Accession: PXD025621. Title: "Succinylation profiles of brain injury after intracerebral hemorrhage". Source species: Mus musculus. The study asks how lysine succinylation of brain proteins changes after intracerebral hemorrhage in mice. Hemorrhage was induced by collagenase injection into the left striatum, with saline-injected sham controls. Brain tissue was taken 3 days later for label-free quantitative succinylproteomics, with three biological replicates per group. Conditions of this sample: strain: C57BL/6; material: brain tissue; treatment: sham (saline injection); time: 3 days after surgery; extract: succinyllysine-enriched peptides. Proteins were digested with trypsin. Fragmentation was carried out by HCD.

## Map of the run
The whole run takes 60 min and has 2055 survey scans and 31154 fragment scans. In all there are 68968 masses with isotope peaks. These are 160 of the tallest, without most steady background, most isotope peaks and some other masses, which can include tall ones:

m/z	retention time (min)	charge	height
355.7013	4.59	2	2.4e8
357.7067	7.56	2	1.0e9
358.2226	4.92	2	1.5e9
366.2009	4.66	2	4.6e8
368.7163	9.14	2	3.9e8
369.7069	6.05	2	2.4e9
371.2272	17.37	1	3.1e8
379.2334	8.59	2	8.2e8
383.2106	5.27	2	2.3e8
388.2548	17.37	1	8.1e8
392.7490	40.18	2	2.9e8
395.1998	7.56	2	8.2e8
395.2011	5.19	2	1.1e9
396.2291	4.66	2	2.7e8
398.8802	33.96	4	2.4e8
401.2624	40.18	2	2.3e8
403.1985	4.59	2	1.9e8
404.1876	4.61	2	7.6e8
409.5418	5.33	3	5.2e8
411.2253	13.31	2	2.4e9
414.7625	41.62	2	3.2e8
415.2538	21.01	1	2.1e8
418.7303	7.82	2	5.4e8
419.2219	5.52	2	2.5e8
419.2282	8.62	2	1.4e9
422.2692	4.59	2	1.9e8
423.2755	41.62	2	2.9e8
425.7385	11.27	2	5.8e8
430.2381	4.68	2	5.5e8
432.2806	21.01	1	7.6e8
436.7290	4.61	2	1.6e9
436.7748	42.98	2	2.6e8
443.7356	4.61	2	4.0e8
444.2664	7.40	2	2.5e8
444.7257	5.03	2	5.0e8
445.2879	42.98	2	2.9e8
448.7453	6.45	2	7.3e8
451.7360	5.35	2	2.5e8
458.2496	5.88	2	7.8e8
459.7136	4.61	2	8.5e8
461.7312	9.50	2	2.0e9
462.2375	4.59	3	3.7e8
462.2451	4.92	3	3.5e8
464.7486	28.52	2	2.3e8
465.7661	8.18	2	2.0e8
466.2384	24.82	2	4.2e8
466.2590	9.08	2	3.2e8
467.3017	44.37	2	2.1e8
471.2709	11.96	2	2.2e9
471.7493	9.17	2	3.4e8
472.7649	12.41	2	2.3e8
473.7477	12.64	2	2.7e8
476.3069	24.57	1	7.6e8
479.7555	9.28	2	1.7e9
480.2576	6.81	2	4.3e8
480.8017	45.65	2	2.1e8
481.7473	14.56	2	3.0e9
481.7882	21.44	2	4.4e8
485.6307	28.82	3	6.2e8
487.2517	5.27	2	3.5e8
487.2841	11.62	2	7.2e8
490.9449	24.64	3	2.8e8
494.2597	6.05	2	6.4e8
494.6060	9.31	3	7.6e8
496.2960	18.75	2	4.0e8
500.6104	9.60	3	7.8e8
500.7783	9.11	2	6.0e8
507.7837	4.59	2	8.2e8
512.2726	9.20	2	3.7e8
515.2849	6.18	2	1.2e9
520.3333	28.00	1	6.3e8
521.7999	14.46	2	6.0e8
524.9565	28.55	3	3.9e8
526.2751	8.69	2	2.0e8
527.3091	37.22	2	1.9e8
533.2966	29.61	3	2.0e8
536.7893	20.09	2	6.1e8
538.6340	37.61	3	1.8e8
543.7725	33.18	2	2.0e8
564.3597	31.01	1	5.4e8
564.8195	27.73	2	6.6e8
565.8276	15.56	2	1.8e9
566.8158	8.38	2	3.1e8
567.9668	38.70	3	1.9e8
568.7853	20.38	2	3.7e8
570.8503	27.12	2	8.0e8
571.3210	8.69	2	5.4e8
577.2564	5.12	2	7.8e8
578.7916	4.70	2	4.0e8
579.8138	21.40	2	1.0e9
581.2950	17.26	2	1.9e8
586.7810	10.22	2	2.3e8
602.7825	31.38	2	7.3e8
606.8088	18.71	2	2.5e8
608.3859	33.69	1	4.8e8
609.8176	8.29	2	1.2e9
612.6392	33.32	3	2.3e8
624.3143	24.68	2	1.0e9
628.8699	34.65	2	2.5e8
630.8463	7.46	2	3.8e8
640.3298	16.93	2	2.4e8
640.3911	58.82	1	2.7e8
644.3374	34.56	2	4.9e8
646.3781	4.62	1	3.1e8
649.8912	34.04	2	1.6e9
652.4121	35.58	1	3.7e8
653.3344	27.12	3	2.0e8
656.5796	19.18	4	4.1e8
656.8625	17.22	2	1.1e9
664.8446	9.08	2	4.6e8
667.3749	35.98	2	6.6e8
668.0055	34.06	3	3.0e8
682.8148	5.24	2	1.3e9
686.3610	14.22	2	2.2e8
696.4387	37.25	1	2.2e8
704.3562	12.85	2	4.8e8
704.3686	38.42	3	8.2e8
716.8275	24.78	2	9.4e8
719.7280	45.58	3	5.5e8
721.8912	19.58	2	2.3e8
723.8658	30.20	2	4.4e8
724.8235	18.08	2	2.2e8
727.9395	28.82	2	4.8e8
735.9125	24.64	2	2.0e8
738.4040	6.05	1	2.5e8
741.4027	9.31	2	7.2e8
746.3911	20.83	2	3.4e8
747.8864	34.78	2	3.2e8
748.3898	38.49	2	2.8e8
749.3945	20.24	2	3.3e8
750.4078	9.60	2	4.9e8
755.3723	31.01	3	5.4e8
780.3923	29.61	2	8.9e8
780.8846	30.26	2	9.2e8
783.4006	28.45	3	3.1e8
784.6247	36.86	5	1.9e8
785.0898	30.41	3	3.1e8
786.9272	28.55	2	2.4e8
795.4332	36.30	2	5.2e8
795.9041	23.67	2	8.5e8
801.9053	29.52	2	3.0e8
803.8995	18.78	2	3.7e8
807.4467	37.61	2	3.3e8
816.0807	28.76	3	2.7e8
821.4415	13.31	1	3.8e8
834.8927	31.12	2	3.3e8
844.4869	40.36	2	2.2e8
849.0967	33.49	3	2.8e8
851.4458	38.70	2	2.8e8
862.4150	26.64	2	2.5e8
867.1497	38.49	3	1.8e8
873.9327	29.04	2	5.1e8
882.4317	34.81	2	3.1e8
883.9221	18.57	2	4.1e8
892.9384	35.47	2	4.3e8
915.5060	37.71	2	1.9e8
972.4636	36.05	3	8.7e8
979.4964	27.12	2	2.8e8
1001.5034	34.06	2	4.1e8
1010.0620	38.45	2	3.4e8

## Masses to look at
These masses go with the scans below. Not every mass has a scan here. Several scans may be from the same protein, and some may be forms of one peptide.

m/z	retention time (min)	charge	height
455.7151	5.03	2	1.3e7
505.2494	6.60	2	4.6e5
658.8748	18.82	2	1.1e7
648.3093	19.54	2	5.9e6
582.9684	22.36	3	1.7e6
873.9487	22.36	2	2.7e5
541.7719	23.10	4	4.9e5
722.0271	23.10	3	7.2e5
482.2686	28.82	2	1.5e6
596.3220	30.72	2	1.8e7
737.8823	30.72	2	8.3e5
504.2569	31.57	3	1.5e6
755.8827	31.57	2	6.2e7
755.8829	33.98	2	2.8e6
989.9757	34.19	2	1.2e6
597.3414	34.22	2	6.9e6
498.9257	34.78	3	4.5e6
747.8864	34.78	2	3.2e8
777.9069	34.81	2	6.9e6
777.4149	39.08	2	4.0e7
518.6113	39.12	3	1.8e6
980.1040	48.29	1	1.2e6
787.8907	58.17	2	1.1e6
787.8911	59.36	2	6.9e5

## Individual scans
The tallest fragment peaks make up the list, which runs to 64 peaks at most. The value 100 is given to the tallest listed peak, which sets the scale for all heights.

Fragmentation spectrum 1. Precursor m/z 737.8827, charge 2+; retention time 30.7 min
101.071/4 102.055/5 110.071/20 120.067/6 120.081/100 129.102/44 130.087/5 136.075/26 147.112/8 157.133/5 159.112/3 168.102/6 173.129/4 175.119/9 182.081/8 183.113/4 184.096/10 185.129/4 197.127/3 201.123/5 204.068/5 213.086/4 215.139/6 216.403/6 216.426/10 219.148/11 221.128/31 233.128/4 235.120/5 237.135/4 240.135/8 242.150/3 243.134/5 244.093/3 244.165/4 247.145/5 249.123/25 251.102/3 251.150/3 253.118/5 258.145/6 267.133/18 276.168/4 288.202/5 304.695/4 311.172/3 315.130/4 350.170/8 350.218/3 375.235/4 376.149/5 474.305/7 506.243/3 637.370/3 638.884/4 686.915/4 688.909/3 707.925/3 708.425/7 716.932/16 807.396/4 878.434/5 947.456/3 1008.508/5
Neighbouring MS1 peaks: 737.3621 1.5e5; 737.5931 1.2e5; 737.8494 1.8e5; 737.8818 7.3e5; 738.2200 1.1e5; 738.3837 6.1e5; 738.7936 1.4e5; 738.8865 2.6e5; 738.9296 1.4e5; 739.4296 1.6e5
Match: VFKVYNEAGVTFT (0.99)
Interpreted peaks: y1-H2O 102.055, y1 120.067, Imm-F 120.081, Imm-Y 136.075, a2 219.148, internal GVT-H2O 240.135, b2 247.145, y2-H2O 249.123, internal GVT 258.145, y2 267.133, internal NEA 315.130, y3-H2O 350.170, b3 375.235, b4 474.305, b5 637.370, b9 1008.508

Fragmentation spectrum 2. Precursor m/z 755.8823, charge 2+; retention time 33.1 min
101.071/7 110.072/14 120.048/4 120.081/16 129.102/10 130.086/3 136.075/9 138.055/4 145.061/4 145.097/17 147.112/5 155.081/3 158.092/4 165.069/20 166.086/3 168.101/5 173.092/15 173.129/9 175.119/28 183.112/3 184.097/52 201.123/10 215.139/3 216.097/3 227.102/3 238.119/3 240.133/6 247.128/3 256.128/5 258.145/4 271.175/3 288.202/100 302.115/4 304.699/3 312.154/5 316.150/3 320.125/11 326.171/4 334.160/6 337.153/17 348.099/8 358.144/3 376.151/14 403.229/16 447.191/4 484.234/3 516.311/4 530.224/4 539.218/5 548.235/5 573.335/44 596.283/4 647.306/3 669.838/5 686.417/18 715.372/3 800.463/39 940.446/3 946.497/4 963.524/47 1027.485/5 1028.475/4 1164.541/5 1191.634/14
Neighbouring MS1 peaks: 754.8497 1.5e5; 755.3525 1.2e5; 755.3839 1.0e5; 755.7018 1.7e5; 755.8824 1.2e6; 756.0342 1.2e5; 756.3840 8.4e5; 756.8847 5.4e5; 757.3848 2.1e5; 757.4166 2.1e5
Match: TAM[Oxidation]K[Succinyl]YNLGLDLR (0.99)
Interpreted peaks: Imm-Y 136.075, a2 145.097, b2-H2O 155.081, y1-NH3 158.092, b2 173.092, y1 175.119, b3-CH4SO 256.128, y2-NH3 271.175, y2 288.202, b3-H2O 302.115, b3 320.125, internal M[Oxidation]K[Succinyl] 376.151, y3 403.229, internal AM[Oxidation]K[Succinyl] 447.191, y4 516.311, b4-H2O 530.224, internal M[Oxidation]K[Succinyl]Y 539.218, b4 548.235, y5 573.335, b5-CH4SO 647.306, y10++ 669.838, y6 686.417, y7 800.463, y8-NH3 946.497, y8 963.524, y9 1191.634

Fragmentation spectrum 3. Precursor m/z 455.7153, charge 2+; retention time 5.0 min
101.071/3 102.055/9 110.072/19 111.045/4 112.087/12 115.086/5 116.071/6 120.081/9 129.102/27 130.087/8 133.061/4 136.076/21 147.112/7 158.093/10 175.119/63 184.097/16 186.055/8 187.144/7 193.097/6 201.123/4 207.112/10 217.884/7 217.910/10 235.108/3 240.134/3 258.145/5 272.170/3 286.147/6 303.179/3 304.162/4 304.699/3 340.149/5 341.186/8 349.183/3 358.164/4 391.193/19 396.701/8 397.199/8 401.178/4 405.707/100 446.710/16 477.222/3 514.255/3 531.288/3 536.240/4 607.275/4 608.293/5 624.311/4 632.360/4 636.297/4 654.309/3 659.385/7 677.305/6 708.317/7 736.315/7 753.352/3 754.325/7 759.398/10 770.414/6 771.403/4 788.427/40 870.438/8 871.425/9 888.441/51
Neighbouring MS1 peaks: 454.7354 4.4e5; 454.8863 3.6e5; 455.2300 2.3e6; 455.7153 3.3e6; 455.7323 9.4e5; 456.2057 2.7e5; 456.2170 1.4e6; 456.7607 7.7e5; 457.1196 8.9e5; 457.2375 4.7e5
Match: FSGK[Succinyl]SER (0.60); or ENYLSER (0.30)
The fragments do not clearly separate these candidates.
Interpreted peaks (top candidate): Imm-E 102.055, Imm-R-NH3 112.087, Imm-F 120.081, y1-NH3 158.093, y1 175.119, a2 207.112, b2 235.108, y2-H2O 286.147, y2 304.162, y3 391.193, prec-H2O++ 446.710, b5 607.275, a6 708.317, b6 736.315

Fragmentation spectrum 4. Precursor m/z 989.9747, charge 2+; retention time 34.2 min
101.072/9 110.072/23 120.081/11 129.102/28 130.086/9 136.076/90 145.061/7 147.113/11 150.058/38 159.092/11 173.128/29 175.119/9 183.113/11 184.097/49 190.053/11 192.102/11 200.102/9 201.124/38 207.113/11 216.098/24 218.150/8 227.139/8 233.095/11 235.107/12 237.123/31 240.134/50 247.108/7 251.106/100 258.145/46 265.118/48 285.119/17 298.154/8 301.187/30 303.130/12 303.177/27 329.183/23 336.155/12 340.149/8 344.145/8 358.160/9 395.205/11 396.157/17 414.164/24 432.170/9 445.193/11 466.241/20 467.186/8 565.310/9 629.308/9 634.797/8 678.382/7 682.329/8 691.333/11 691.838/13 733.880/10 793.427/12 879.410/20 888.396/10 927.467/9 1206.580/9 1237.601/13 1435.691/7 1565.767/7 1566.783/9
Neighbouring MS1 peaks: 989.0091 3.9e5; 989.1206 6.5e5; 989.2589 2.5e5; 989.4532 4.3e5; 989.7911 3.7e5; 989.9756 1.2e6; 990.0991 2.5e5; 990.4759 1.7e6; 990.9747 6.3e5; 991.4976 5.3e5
Match: ISGASEK[Succinyl]DIVHSGLAYTM (0.90)
Interpreted peaks: Imm-H 110.072, Imm-Y 136.076, internal SG 145.061, y1 150.058, a2 173.128, b2-H2O 183.113, b2 201.124, internal AY-CO 207.113, internal SGA 216.098, y2-H2O 233.095, internal AY 235.107, internal YT-CO 237.123, b3-H2O 240.134, internal YT-H2O 247.108, y2 251.106, b3 258.145, internal YT 265.118, a4 301.187, internal SGAS 303.130, b4 329.183, internal AYT 336.155, internal EK[Succinyl]-H2O 340.149, internal K[Succinyl]D 344.145, internal EK[Succinyl] 358.160, internal HSGL 395.205, y3-H2O 396.157, y3 414.164, internal SEK[Succinyl] 445.193, b13-H2O++ 682.329, b13++ 691.333, b13++ isotope 691.838, y8 879.410, b8 888.396, y11 1206.580, b11 1237.601, b15 1565.767, b15 isotope 1566.783

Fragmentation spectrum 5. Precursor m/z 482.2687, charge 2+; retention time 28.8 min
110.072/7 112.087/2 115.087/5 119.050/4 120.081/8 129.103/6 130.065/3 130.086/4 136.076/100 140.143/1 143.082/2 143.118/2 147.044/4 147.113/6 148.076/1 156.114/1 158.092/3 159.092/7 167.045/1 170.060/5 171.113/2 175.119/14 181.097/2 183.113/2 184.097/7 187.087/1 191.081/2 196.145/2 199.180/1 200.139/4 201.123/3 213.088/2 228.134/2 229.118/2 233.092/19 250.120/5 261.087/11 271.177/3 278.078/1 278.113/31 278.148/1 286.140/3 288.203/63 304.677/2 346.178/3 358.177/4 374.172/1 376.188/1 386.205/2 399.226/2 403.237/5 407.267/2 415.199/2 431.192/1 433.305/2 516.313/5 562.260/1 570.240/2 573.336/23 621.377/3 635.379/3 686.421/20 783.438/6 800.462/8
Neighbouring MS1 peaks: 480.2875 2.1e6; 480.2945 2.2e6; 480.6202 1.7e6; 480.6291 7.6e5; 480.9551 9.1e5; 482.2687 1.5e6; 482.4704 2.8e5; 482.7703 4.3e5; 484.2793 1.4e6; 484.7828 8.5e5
Relative to scan 2, this peptide measures about 547.23 Da lighter. Recurring here: scan 2's y1, y2, y4, y5, y6 and y7.
Match: YNLGLDLR (0.99)
Interpreted peaks: Imm-R-NH3 112.087, Imm-Y 136.076, internal LG-CO 143.118, y1-NH3 158.092, internal LG 171.113, y1 175.119, internal NL-CO 200.139, internal LD-CO 201.123, internal NL 228.134, internal LD 229.118, a2 250.120, b2-NH3 261.087, y2-NH3 271.177, b2 278.113, internal GLD 286.140, y2 288.203, b3-NH3 374.172, y3-NH3 386.205, internal LGLD 399.226, b4-NH3 431.192, y4 516.313, y5 573.336, y6 686.421, y7-NH3 783.438, y7 800.462

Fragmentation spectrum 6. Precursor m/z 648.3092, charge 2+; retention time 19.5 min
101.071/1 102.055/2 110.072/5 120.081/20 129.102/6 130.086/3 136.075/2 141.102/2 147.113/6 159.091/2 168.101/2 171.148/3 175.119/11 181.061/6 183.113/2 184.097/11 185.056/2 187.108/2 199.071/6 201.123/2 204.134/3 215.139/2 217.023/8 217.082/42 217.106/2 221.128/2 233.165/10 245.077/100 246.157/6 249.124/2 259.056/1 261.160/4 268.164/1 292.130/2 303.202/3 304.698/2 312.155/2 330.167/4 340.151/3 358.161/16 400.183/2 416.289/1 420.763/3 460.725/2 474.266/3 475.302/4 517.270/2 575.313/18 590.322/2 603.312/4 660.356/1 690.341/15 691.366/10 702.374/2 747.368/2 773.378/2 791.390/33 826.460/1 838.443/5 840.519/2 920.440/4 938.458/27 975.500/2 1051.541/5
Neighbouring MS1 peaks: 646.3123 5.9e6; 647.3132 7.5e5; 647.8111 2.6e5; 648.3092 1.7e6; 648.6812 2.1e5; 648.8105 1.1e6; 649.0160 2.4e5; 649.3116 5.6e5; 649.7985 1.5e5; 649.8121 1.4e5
Match: DELFTDTK[Succinyl]AR (0.99)
Interpreted peaks: Imm-E 102.055, Imm-F 120.081, y1 175.119, a2 217.082, internal FT-CO 221.128, internal LF-CO 233.165, b2 245.077, y2 246.157, internal FT 249.124, internal LF 261.160, a3 330.167, b3-H2O 340.151, b3 358.161, y7-H2O++ 460.725, y3 474.266, y8-H2O++ 517.270, y4 575.313, y5 690.341, y6-H2O 773.378, y6 791.390, y7-H2O 920.440, y7 938.458, y8 1051.541

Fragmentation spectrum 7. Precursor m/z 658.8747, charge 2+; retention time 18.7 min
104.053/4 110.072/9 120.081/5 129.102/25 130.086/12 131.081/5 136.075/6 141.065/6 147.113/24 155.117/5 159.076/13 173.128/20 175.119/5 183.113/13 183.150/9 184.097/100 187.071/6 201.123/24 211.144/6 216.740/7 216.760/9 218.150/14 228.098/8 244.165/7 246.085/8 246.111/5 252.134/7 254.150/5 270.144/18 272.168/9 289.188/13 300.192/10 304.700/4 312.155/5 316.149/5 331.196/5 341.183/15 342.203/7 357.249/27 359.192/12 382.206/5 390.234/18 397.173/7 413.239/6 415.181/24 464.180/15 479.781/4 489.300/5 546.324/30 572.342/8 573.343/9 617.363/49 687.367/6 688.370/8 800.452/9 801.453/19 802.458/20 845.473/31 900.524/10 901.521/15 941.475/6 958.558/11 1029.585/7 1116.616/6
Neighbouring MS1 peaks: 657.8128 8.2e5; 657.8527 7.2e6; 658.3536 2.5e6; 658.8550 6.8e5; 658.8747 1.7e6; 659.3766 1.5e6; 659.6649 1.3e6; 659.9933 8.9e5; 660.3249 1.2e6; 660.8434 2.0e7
Match: LSSALK[Succinyl]AGVTAAK (0.99)
Interpreted peaks: y1-H2O 129.102, y1-NH3 130.086, y1 147.113, a2 173.128, b2-H2O 183.113, b2 201.123, y2 218.150, b3-H2O 270.144, y3 289.188, a4 331.196, b4-H2O 341.183, b4 359.192, y4 390.234, internal ALK[Succinyl] 413.239, y9++ 479.781, y5 489.300, y6 546.324, y7 617.363, y8 845.473, y9 958.558, y10 1029.585, y11 1116.616

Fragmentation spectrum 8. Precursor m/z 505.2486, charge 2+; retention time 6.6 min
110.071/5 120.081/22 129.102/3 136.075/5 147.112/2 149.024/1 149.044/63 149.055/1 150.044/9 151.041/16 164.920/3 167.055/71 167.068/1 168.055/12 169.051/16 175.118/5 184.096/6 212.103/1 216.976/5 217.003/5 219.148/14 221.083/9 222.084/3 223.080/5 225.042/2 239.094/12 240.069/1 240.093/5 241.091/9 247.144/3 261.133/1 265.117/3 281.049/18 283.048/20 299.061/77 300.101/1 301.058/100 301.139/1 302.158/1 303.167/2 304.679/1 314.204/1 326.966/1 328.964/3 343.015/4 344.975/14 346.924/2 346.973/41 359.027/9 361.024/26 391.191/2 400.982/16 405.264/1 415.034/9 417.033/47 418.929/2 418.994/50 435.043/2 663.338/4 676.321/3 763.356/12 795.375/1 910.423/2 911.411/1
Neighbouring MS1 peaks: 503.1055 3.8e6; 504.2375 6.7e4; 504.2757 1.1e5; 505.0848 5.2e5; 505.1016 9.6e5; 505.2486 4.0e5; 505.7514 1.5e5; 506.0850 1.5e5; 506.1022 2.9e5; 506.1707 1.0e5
Match: VFSGK[Succinyl]SER (0.90)
Interpreted peaks: Imm-F 120.081, y1 175.118, a2 219.148, b2 247.144, y5 676.321, y6 763.356, y7 910.423

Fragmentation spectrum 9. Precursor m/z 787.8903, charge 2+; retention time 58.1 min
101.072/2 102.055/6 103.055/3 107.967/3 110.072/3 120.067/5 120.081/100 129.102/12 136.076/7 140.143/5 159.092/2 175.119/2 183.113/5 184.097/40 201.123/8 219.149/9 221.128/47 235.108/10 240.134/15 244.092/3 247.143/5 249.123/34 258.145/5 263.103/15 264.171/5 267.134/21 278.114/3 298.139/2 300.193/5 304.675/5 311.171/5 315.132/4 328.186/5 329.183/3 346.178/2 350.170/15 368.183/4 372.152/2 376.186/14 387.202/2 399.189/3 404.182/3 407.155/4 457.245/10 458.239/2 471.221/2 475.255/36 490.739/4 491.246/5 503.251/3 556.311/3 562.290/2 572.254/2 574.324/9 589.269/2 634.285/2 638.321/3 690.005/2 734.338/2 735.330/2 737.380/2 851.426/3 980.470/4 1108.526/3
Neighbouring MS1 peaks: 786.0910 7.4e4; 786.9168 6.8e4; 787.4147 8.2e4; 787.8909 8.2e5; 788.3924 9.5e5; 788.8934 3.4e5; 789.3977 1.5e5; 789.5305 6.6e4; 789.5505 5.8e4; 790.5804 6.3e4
Against scan 1, this peptide measures about 100.02 Da heavier. The peaks in common include scan 1's b2, y1 and y2. Shifted by that mass: that scan's b3 to 475.255, b4 to 574.324, b5 to 737.380, b9 to 1108.526.
Match: VFK[Succinyl]VYNEAGVTFT (0.99)
Interpreted peaks: y1-H2O 102.055, y1 120.067, Imm-F 120.081, Imm-Y 136.076, internal VT-H2O 183.113, internal VT 201.123, a2 219.149, internal GVT-H2O 240.134, internal NE 244.092, b2 247.143, y2-H2O 249.123, internal GVT 258.145, y2 267.134, internal YN 278.114, internal K[Succinyl]V-CO 300.193, internal NEA 315.132, internal K[Succinyl]V 328.186, internal AGVT 329.183, y3-H2O 350.170, y3 368.183, internal NEAG 372.152, internal FK[Succinyl] 376.186, internal YNE 407.155, b3-H2O 457.245, b3 475.255, b7++ 490.739, internal K[Succinyl]VY 491.246, b4-H2O 556.311, b4 574.324, internal FK[Succinyl]VY 638.321, b5 737.380, b6 851.426, b7 980.470, b9 1108.526

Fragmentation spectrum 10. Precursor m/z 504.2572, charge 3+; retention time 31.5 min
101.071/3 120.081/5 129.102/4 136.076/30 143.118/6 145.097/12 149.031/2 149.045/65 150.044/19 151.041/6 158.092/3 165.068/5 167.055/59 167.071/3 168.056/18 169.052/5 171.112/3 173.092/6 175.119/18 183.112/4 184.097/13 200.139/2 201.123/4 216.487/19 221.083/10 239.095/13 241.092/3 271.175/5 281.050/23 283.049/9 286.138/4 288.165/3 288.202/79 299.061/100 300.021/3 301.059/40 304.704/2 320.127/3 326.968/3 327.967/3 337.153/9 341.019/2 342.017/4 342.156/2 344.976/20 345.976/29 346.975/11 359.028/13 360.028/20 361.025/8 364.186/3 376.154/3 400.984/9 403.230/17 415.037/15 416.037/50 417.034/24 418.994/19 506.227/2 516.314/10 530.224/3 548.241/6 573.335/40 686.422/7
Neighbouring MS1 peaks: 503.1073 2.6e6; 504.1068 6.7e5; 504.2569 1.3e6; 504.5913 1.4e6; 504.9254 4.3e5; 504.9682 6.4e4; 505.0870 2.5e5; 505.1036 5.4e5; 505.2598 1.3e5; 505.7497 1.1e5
The same neutral mass as scan 2, in a different charge state, but 2 min earlier. Shared peaks include scan 2's b3, b4, y1, y2, y3, y4, y5 and y6.
Match: TAM[Oxidation]K[Succinyl]YNLGLDLR (0.99)
Interpreted peaks: Imm-Y 136.076, a2 145.097, y1-NH3 158.092, b2 173.092, y1 175.119, y2-NH3 271.175, internal GLD 286.138, y2 288.202, b3 320.127, y3 403.230, internal K[Succinyl]YN 506.227, y4 516.314, b4-H2O 530.224, b4 548.241, y5 573.335, y6 686.422

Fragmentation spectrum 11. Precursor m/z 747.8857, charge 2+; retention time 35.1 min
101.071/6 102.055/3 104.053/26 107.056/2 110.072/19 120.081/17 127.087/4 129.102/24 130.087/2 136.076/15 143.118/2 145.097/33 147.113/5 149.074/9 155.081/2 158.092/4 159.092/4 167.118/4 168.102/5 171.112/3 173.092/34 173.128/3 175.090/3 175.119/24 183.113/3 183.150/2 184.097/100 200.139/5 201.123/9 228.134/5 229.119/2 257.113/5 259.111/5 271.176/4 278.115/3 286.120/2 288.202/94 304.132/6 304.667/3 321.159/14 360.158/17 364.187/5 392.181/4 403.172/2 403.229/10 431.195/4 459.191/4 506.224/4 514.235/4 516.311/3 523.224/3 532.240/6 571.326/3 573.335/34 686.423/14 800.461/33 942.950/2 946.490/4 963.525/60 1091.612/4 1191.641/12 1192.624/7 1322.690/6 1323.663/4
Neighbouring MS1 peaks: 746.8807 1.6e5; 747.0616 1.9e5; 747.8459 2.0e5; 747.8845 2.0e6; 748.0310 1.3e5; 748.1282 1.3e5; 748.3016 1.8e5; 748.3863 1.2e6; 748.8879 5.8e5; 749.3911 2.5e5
Relative to scan 10, this peptide measures about 15.99 Da lighter. Recurring here: that scan's b2, y1, y2, y3, y4, y5 and y6. Moved by the same mass: scan 10's b3 to 304.132, b4 to 532.240.
Match: TAMK[Succinyl]YNLGLDLR (0.99)
Interpreted peaks: Imm-M 104.053, Imm-Y 136.076, internal LG-CO 143.118, a2 145.097, b2-H2O 155.081, y1-NH3 158.092, internal LG 171.112, b2 173.092, y1 175.119, internal NL-CO 200.139, internal LD-CO 201.123, internal NL 228.134, internal LD 229.119, y2-NH3 271.176, internal YN 278.115, b3-H2O 286.120, y2 288.202, b3 304.132, internal MK[Succinyl] 360.158, internal K[Succinyl]Y-CO 364.187, internal K[Succinyl]Y 392.181, y3 403.229, internal AMK[Succinyl] 431.195, internal K[Succinyl]YN 506.224, b4-H2O 514.235, y4 516.311, internal MK[Succinyl]Y 523.224, b4 532.240, y5 573.335, y6 686.423, y7 800.461, y8-NH3 946.490, y8 963.525, y9 1191.641

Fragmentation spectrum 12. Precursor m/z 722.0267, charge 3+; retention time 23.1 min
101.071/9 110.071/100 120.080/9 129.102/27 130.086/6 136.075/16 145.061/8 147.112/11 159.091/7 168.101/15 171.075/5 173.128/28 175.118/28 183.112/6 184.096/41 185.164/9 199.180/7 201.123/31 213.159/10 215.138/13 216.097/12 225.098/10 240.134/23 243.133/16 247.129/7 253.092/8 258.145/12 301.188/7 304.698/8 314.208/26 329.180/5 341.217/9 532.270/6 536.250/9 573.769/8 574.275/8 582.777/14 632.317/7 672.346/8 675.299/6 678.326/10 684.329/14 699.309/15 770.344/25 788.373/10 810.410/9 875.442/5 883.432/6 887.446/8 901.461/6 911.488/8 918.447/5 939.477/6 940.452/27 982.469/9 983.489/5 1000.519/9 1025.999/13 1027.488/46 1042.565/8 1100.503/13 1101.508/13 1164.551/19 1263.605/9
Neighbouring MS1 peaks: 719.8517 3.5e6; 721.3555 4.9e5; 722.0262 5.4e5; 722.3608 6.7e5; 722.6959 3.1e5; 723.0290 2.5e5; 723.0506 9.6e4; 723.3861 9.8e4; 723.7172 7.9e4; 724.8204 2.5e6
Relative to scan 4, this peptide measures about 185.12 Da heavier. Shared peaks include scan 4's b2, b3 and b4.
Match: ISGASEKDIVHSGLAYTMER (0.99)
Interpreted peaks: Imm-H 110.071, Imm-Y 136.075, internal SG 145.061, a2 173.128, y1 175.118, b2-H2O 183.112, internal IV-CO 185.164, b2 201.123, internal IV 213.159, internal SGA 216.097, internal HS 225.098, b3-H2O 240.134, b3 258.145, a4 301.188, b4 329.180, y4 536.250, y10-H2O++ 573.769, y10-NH3++ 574.275, y10++ 582.777, y11++ 632.317, y19+++ 684.329, y5 699.309, y6 770.344, b8 788.373, y14++ 810.410, y7 883.432, b9 901.461, y16++ 918.447, y8 940.452, y18++ 982.469, b10-NH3 983.489, b10 1000.519, y19++ 1025.999, y9 1027.488, y10 1164.551, y11 1263.605

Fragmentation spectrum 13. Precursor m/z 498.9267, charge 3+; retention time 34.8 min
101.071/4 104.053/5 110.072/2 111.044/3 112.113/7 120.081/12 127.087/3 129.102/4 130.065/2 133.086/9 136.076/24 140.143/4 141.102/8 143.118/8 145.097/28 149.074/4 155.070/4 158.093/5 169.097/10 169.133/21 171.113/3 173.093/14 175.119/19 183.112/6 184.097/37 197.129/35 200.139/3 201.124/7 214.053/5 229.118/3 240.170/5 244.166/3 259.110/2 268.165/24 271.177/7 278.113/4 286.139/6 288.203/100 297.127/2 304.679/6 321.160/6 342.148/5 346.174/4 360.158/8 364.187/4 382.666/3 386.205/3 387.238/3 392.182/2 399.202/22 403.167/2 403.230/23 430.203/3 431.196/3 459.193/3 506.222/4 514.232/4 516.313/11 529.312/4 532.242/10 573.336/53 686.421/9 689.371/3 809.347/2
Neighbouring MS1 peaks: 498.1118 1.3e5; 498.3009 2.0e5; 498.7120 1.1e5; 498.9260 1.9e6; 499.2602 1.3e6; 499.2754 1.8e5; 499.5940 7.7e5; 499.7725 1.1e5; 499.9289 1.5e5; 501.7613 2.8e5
The same neutral mass as scan 11, at another charge and at about the same time. Recurring here: that scan's b2, b4, y1, y2, y3, y4, y5 and y6.
Match: TAMK[Succinyl]YNLGLDLR (0.99)
Interpreted peaks: Imm-M 104.053, Imm-Y 136.076, internal LG-CO 143.118, a2 145.097, y1-NH3 158.093, internal LG 171.113, b2 173.093, y1 175.119, internal LD-CO 201.124, internal LD 229.118, y2-NH3 271.177, internal YN 278.113, internal GLD 286.139, y2 288.203, internal MK[Succinyl] 360.158, internal K[Succinyl]Y-CO 364.187, y3-NH3 386.205, internal K[Succinyl]Y 392.182, y3 403.230, internal AMK[Succinyl] 431.196, internal K[Succinyl]YN 506.222, b4-H2O 514.232, y4 516.313, b4 532.242, y5 573.336, y6 686.421, b6 809.347

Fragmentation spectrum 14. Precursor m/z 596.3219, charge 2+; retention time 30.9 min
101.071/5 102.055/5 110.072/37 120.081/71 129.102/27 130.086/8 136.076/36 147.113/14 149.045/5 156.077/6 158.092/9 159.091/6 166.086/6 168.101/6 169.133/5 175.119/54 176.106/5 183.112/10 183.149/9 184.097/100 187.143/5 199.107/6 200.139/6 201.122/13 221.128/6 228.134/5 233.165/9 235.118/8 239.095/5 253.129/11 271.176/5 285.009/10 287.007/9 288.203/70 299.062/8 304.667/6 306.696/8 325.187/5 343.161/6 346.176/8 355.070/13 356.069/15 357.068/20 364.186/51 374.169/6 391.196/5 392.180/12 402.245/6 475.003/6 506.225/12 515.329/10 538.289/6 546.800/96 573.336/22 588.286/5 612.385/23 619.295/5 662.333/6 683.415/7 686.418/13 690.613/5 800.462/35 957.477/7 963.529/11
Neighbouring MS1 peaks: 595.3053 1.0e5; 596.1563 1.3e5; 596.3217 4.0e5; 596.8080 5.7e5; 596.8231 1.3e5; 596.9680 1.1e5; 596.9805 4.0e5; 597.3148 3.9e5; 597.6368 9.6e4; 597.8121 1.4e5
Relative to scan 11, this peptide measures about 303.13 Da lighter. The peaks in common include scan 11's y1, y2, y5, y6, y7 and y8.
Match: K[Succinyl]YNLGLDLR (0.90)
Interpreted peaks: Imm-Y 136.076, y1-NH3 158.092, y1 175.119, a1 201.122, y2-NH3 271.176, y2 288.203, a2 364.186, b2-H2O 374.169, internal YNL 391.196, b2 392.180, b3 506.225, y5 573.336, y6 686.418, y7 800.462, y8 963.529

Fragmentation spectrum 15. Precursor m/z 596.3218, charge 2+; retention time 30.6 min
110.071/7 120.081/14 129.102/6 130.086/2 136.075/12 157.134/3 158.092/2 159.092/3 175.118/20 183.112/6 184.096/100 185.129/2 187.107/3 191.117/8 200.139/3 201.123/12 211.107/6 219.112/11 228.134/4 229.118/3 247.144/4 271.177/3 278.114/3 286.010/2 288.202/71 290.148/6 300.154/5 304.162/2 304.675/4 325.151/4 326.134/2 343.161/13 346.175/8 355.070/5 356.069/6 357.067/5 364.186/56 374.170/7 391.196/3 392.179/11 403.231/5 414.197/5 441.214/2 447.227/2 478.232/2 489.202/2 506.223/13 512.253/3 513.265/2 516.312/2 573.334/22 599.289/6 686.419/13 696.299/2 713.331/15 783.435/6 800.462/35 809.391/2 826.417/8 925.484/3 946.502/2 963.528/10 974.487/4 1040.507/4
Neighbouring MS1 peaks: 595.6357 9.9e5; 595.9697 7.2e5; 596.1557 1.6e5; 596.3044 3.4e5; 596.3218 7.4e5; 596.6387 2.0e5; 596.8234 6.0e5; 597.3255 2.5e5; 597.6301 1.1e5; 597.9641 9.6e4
The same precursor as scan 14 and at about the same time. Shared peaks include scan 14's b2, b3, y1, y2, y5, y6, y7 and y8.
Match: K[Succinyl]YNLGLDLR (0.90)
Interpreted peaks: Imm-Y 136.075, y1-NH3 158.092, y1 175.118, internal NL-CO 200.139, a1 201.123, internal NL 228.134, internal LD 229.118, y2-NH3 271.177, internal YN 278.114, y2 288.202, a2 364.186, b2-H2O 374.170, internal YNL 391.196, b2 392.179, y3 403.231, a3 478.232, b3-NH3 489.202, b3 506.223, y4 516.312, y5 573.334, y6 686.419, y7-NH3 783.435, y7 800.462, y8-NH3 946.502, y8 963.528

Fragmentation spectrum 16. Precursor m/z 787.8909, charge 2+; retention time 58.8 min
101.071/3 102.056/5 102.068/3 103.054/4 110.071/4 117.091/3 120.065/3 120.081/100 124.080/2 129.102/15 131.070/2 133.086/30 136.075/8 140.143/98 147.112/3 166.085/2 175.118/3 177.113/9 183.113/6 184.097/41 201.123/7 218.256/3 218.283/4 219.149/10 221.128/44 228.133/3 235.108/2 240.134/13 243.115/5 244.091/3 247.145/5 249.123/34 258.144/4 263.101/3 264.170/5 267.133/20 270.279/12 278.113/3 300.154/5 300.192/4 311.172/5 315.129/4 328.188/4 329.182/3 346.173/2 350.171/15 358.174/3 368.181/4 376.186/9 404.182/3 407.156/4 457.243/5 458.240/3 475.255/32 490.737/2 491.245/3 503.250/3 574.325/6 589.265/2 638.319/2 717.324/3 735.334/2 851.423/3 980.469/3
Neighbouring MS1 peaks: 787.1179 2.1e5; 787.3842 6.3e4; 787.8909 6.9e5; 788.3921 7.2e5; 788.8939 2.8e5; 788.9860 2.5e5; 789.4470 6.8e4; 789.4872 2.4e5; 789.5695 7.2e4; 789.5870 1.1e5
Same precursor as scan 9. The peaks in common include that scan's b3, b4, b6, b7, b7++, y1, y2 and y3.
Match: VFK[Succinyl]VYNEAGVTFT (0.99)
Interpreted peaks: y1-H2O 102.056, y1 120.065, Imm-F 120.081, Imm-Y 136.075, a2 219.149, internal AGV 228.133, internal GVT-H2O 240.134, b2 247.145, y2-H2O 249.123, internal GVT 258.144, y2 267.133, internal NEA 315.129, internal AGVT 329.182, y3-H2O 350.171, y3 368.181, internal YNE 407.156, b3-H2O 457.243, b3 475.255, b7++ 490.737, internal K[Succinyl]VY 491.245, b4 574.325, internal FK[Succinyl]VY 638.319, b6 851.423, b7 980.469

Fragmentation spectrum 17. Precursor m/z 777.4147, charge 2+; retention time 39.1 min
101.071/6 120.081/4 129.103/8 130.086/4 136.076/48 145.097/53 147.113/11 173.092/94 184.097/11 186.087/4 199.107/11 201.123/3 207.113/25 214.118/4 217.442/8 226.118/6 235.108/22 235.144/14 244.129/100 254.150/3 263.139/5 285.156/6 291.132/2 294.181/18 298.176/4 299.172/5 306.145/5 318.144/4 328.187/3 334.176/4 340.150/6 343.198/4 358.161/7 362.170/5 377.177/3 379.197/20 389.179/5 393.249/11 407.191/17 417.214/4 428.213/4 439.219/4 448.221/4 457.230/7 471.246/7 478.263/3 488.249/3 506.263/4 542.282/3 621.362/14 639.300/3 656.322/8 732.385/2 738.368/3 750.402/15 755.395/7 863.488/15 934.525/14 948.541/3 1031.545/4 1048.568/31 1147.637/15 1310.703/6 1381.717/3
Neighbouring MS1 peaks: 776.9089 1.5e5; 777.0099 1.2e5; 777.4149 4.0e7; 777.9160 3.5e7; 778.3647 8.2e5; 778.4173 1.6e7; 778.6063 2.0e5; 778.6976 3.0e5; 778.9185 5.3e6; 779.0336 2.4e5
Match: TAAYVNAIEK[Succinyl]VFK (0.99)
Interpreted peaks: Imm-F 120.081, y1-H2O 129.103, y1-NH3 130.086, Imm-Y 136.076, a2 145.097, y1 147.113, b2 173.092, internal NA 186.087, internal AY-CO 207.113, internal VN 214.118, b3-H2O 226.118, internal AY 235.108, internal YV-CO 235.144, b3 244.129, internal YV 263.139, internal VNA 285.156, y2 294.181, internal NAI 299.172, internal AAY 306.145, internal K[Succinyl]V 328.187, internal AYV 334.176, internal EK[Succinyl]-H2O 340.150, internal EK[Succinyl] 358.161, a4 379.197, b4-H2O 389.179, y3 393.249, b4 407.191, internal NAIE 428.213, internal EK[Succinyl]V-H2O 439.219, internal AYVN 448.221, internal EK[Succinyl]V 457.230, internal IEK[Succinyl] 471.246, a5 478.263, b5-H2O 488.249, b5 506.263, internal AIEK[Succinyl] 542.282, y4 621.362, y5-H2O 732.385, y5 750.402, y6 863.488, y7 934.525, y8-NH3 1031.545, y8 1048.568, y9 1147.637, y10 1310.703

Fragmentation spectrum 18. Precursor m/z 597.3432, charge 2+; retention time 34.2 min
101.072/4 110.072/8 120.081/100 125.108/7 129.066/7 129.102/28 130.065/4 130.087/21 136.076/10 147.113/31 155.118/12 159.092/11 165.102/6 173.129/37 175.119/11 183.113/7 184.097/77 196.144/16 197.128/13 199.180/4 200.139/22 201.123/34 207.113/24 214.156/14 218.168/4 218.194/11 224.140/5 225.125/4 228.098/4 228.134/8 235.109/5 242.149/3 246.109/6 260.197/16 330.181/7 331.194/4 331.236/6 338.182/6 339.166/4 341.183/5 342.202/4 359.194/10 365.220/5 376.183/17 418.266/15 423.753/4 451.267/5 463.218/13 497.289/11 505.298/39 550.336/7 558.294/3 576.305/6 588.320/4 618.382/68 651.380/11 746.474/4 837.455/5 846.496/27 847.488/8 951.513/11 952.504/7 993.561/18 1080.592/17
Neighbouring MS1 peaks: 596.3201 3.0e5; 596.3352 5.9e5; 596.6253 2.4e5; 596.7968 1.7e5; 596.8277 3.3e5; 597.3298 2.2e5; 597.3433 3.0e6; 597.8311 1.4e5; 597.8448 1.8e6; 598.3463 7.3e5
Match: LSFK[Succinyl]LSSALK (0.99)
Interpreted peaks: Imm-F 120.081, y1-H2O 129.102, y1-NH3 130.087, y1 147.113, a2 173.129, b2-H2O 183.113, b2 201.123, internal SF-CO 207.113, internal SSA-H2O 228.098, internal SF 235.109, internal SSA 246.109, y2 260.197, b3-H2O 330.181, y3 331.236, internal K[Succinyl]L 342.202, internal LSSA 359.194, y4 418.266, y7++ 423.753, internal SFK[Succinyl] 463.218, y8++ 497.289, y5 505.298, b4-H2O 558.294, b4 576.305, y6 618.382, y7 846.496, y8 993.561, y9 1080.592

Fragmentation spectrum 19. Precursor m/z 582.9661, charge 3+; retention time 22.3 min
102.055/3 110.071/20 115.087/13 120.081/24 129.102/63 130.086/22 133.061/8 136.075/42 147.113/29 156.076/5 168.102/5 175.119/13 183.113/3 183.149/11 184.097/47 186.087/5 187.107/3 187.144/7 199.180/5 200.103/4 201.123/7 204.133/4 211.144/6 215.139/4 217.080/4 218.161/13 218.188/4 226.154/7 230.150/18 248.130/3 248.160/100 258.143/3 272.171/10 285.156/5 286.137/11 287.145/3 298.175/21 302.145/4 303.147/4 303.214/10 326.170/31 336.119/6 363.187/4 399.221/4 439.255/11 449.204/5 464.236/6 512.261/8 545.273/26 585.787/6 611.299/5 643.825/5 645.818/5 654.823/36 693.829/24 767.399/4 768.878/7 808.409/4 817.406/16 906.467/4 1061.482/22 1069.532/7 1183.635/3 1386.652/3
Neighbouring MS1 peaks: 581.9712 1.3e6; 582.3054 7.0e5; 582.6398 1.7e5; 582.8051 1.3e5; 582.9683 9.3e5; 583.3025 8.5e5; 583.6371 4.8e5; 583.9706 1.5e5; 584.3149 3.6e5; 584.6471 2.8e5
Match: IPK[Succinyl]PSRDELFTDTK (0.99)
Interpreted peaks: Imm-E 102.055, Imm-F 120.081, y1-H2O 129.102, y1-NH3 130.086, y1 147.113, a2 183.149, b2 211.144, y2-H2O 230.150, y2 248.160, y3 363.187, b3 439.255, y4 464.236, b8++ 512.261, y13+++ 545.273, y5 611.299, y11-H2O++ 645.818, y11++ 654.823, y12++ 768.878, y13++ 817.406

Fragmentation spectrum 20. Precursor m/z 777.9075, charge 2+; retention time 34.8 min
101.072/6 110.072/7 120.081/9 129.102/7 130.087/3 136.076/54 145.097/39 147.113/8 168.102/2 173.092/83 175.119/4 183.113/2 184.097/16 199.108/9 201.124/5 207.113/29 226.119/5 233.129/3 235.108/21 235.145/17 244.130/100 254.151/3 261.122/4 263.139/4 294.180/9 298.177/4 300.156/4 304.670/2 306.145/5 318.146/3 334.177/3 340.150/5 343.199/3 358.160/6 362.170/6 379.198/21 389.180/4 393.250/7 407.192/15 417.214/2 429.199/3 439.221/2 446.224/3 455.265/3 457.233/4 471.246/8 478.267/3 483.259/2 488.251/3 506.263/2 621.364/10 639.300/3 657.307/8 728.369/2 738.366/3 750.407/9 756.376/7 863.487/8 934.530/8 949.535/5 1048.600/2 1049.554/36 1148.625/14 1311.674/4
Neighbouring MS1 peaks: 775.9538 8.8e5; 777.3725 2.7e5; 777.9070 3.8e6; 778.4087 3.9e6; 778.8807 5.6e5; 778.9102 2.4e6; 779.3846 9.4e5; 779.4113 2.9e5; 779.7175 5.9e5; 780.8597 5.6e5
Relative to scan 17, the neutral mass is about 0.99 Da heavier. Shared peaks include that scan's b5, y1, y2, y3, y4, y5, y6 and y7. Shifted by that mass: that scan's y8 to 1049.554, y9 to 1148.625, y10 to 1311.674.
Match: TAAYVN[Deamidated]AIEK[Succinyl]VFK (0.90)
Interpreted peaks: Imm-F 120.081, y1-H2O 129.102, y1-NH3 130.087, Imm-Y 136.076, a2 145.097, y1 147.113, b2 173.092, internal AY-CO 207.113, b3-H2O 226.119, internal AY 235.108, internal YV-CO 235.145, b3 244.130, internal YV 263.139, y2 294.180, internal N[Deamidated]AI 300.156, internal AAY 306.145, internal AYV 334.177, internal EK[Succinyl]-H2O 340.150, internal EK[Succinyl] 358.160, a4 379.198, b4-H2O 389.180, y3 393.250, b4 407.192, internal N[Deamidated]AIE 429.199, internal EK[Succinyl]V-H2O 439.221, internal EK[Succinyl]V 457.233, internal IEK[Succinyl] 471.246, a5 478.267, b5-H2O 488.251, b5 506.263, y4 621.364, y5 750.407, y6 863.487, y7 934.530, y8 1049.554, y9 1148.625, y10 1311.674

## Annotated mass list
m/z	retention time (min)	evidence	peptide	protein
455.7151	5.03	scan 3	FSGK[Succinyl]SER (uncertain)	Hnrnpl, if the peptide is right
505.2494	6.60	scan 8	VFSGK[Succinyl]SER	Hnrnpl
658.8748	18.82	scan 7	LSSALK[Succinyl]AGVTAAK	Cpt2
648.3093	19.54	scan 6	DELFTDTK[Succinyl]AR	Cpt2
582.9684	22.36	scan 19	IPK[Succinyl]PSRDELFTDTK	Cpt2
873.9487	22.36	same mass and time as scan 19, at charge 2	IPK[Succinyl]PSRDELFTDTK	Cpt2
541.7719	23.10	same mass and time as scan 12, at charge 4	ISGASEKDIVHSGLAYTMER	Glud1
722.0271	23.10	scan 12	ISGASEKDIVHSGLAYTMER	Glud1
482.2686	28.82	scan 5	YNLGLDLR	Glud1
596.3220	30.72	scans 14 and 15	K[Succinyl]YNLGLDLR	Glud1
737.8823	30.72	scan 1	VFKVYNEAGVTFT	Glud1
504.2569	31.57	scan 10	TAM[Oxidation]K[Succinyl]YNLGLDLR	Glud1
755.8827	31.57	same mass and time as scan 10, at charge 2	TAM[Oxidation]K[Succinyl]YNLGLDLR	Glud1
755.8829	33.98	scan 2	TAM[Oxidation]K[Succinyl]YNLGLDLR	Glud1
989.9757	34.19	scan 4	ISGASEK[Succinyl]DIVHSGLAYTM	Glud1
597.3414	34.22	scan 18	LSFK[Succinyl]LSSALK	Cpt2
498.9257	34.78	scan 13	TAMK[Succinyl]YNLGLDLR	Glud1
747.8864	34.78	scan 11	TAMK[Succinyl]YNLGLDLR	Glud1
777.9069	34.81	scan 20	TAAYVN[Deamidated]AIEK[Succinyl]VFK	Glud1
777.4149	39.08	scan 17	TAAYVNAIEK[Succinyl]VFK	Glud1
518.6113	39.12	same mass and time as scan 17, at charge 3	TAAYVNAIEK[Succinyl]VFK	Glud1
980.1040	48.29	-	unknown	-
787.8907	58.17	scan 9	VFK[Succinyl]VYNEAGVTFT	Glud1
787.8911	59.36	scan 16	VFK[Succinyl]VYNEAGVTFT	Glud1

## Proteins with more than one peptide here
- Scans 1, 2, 4, 5, 9, 10, 11, 12, 13, 14, 15, 16, 17 and 20: 7 peptides of Glutamate dehydrogenase 1, mitochondrial (Glud1, P26443). These scans cover residues 497-516 and 524-558 of its 558 residues.
- Scans 6, 7, 18 and 19: 4 peptides of Carnitine O-palmitoyltransferase 2, mitochondrial (Cpt2, P52825). These scans cover residues 226-241 and 415-431 of its 658 residues.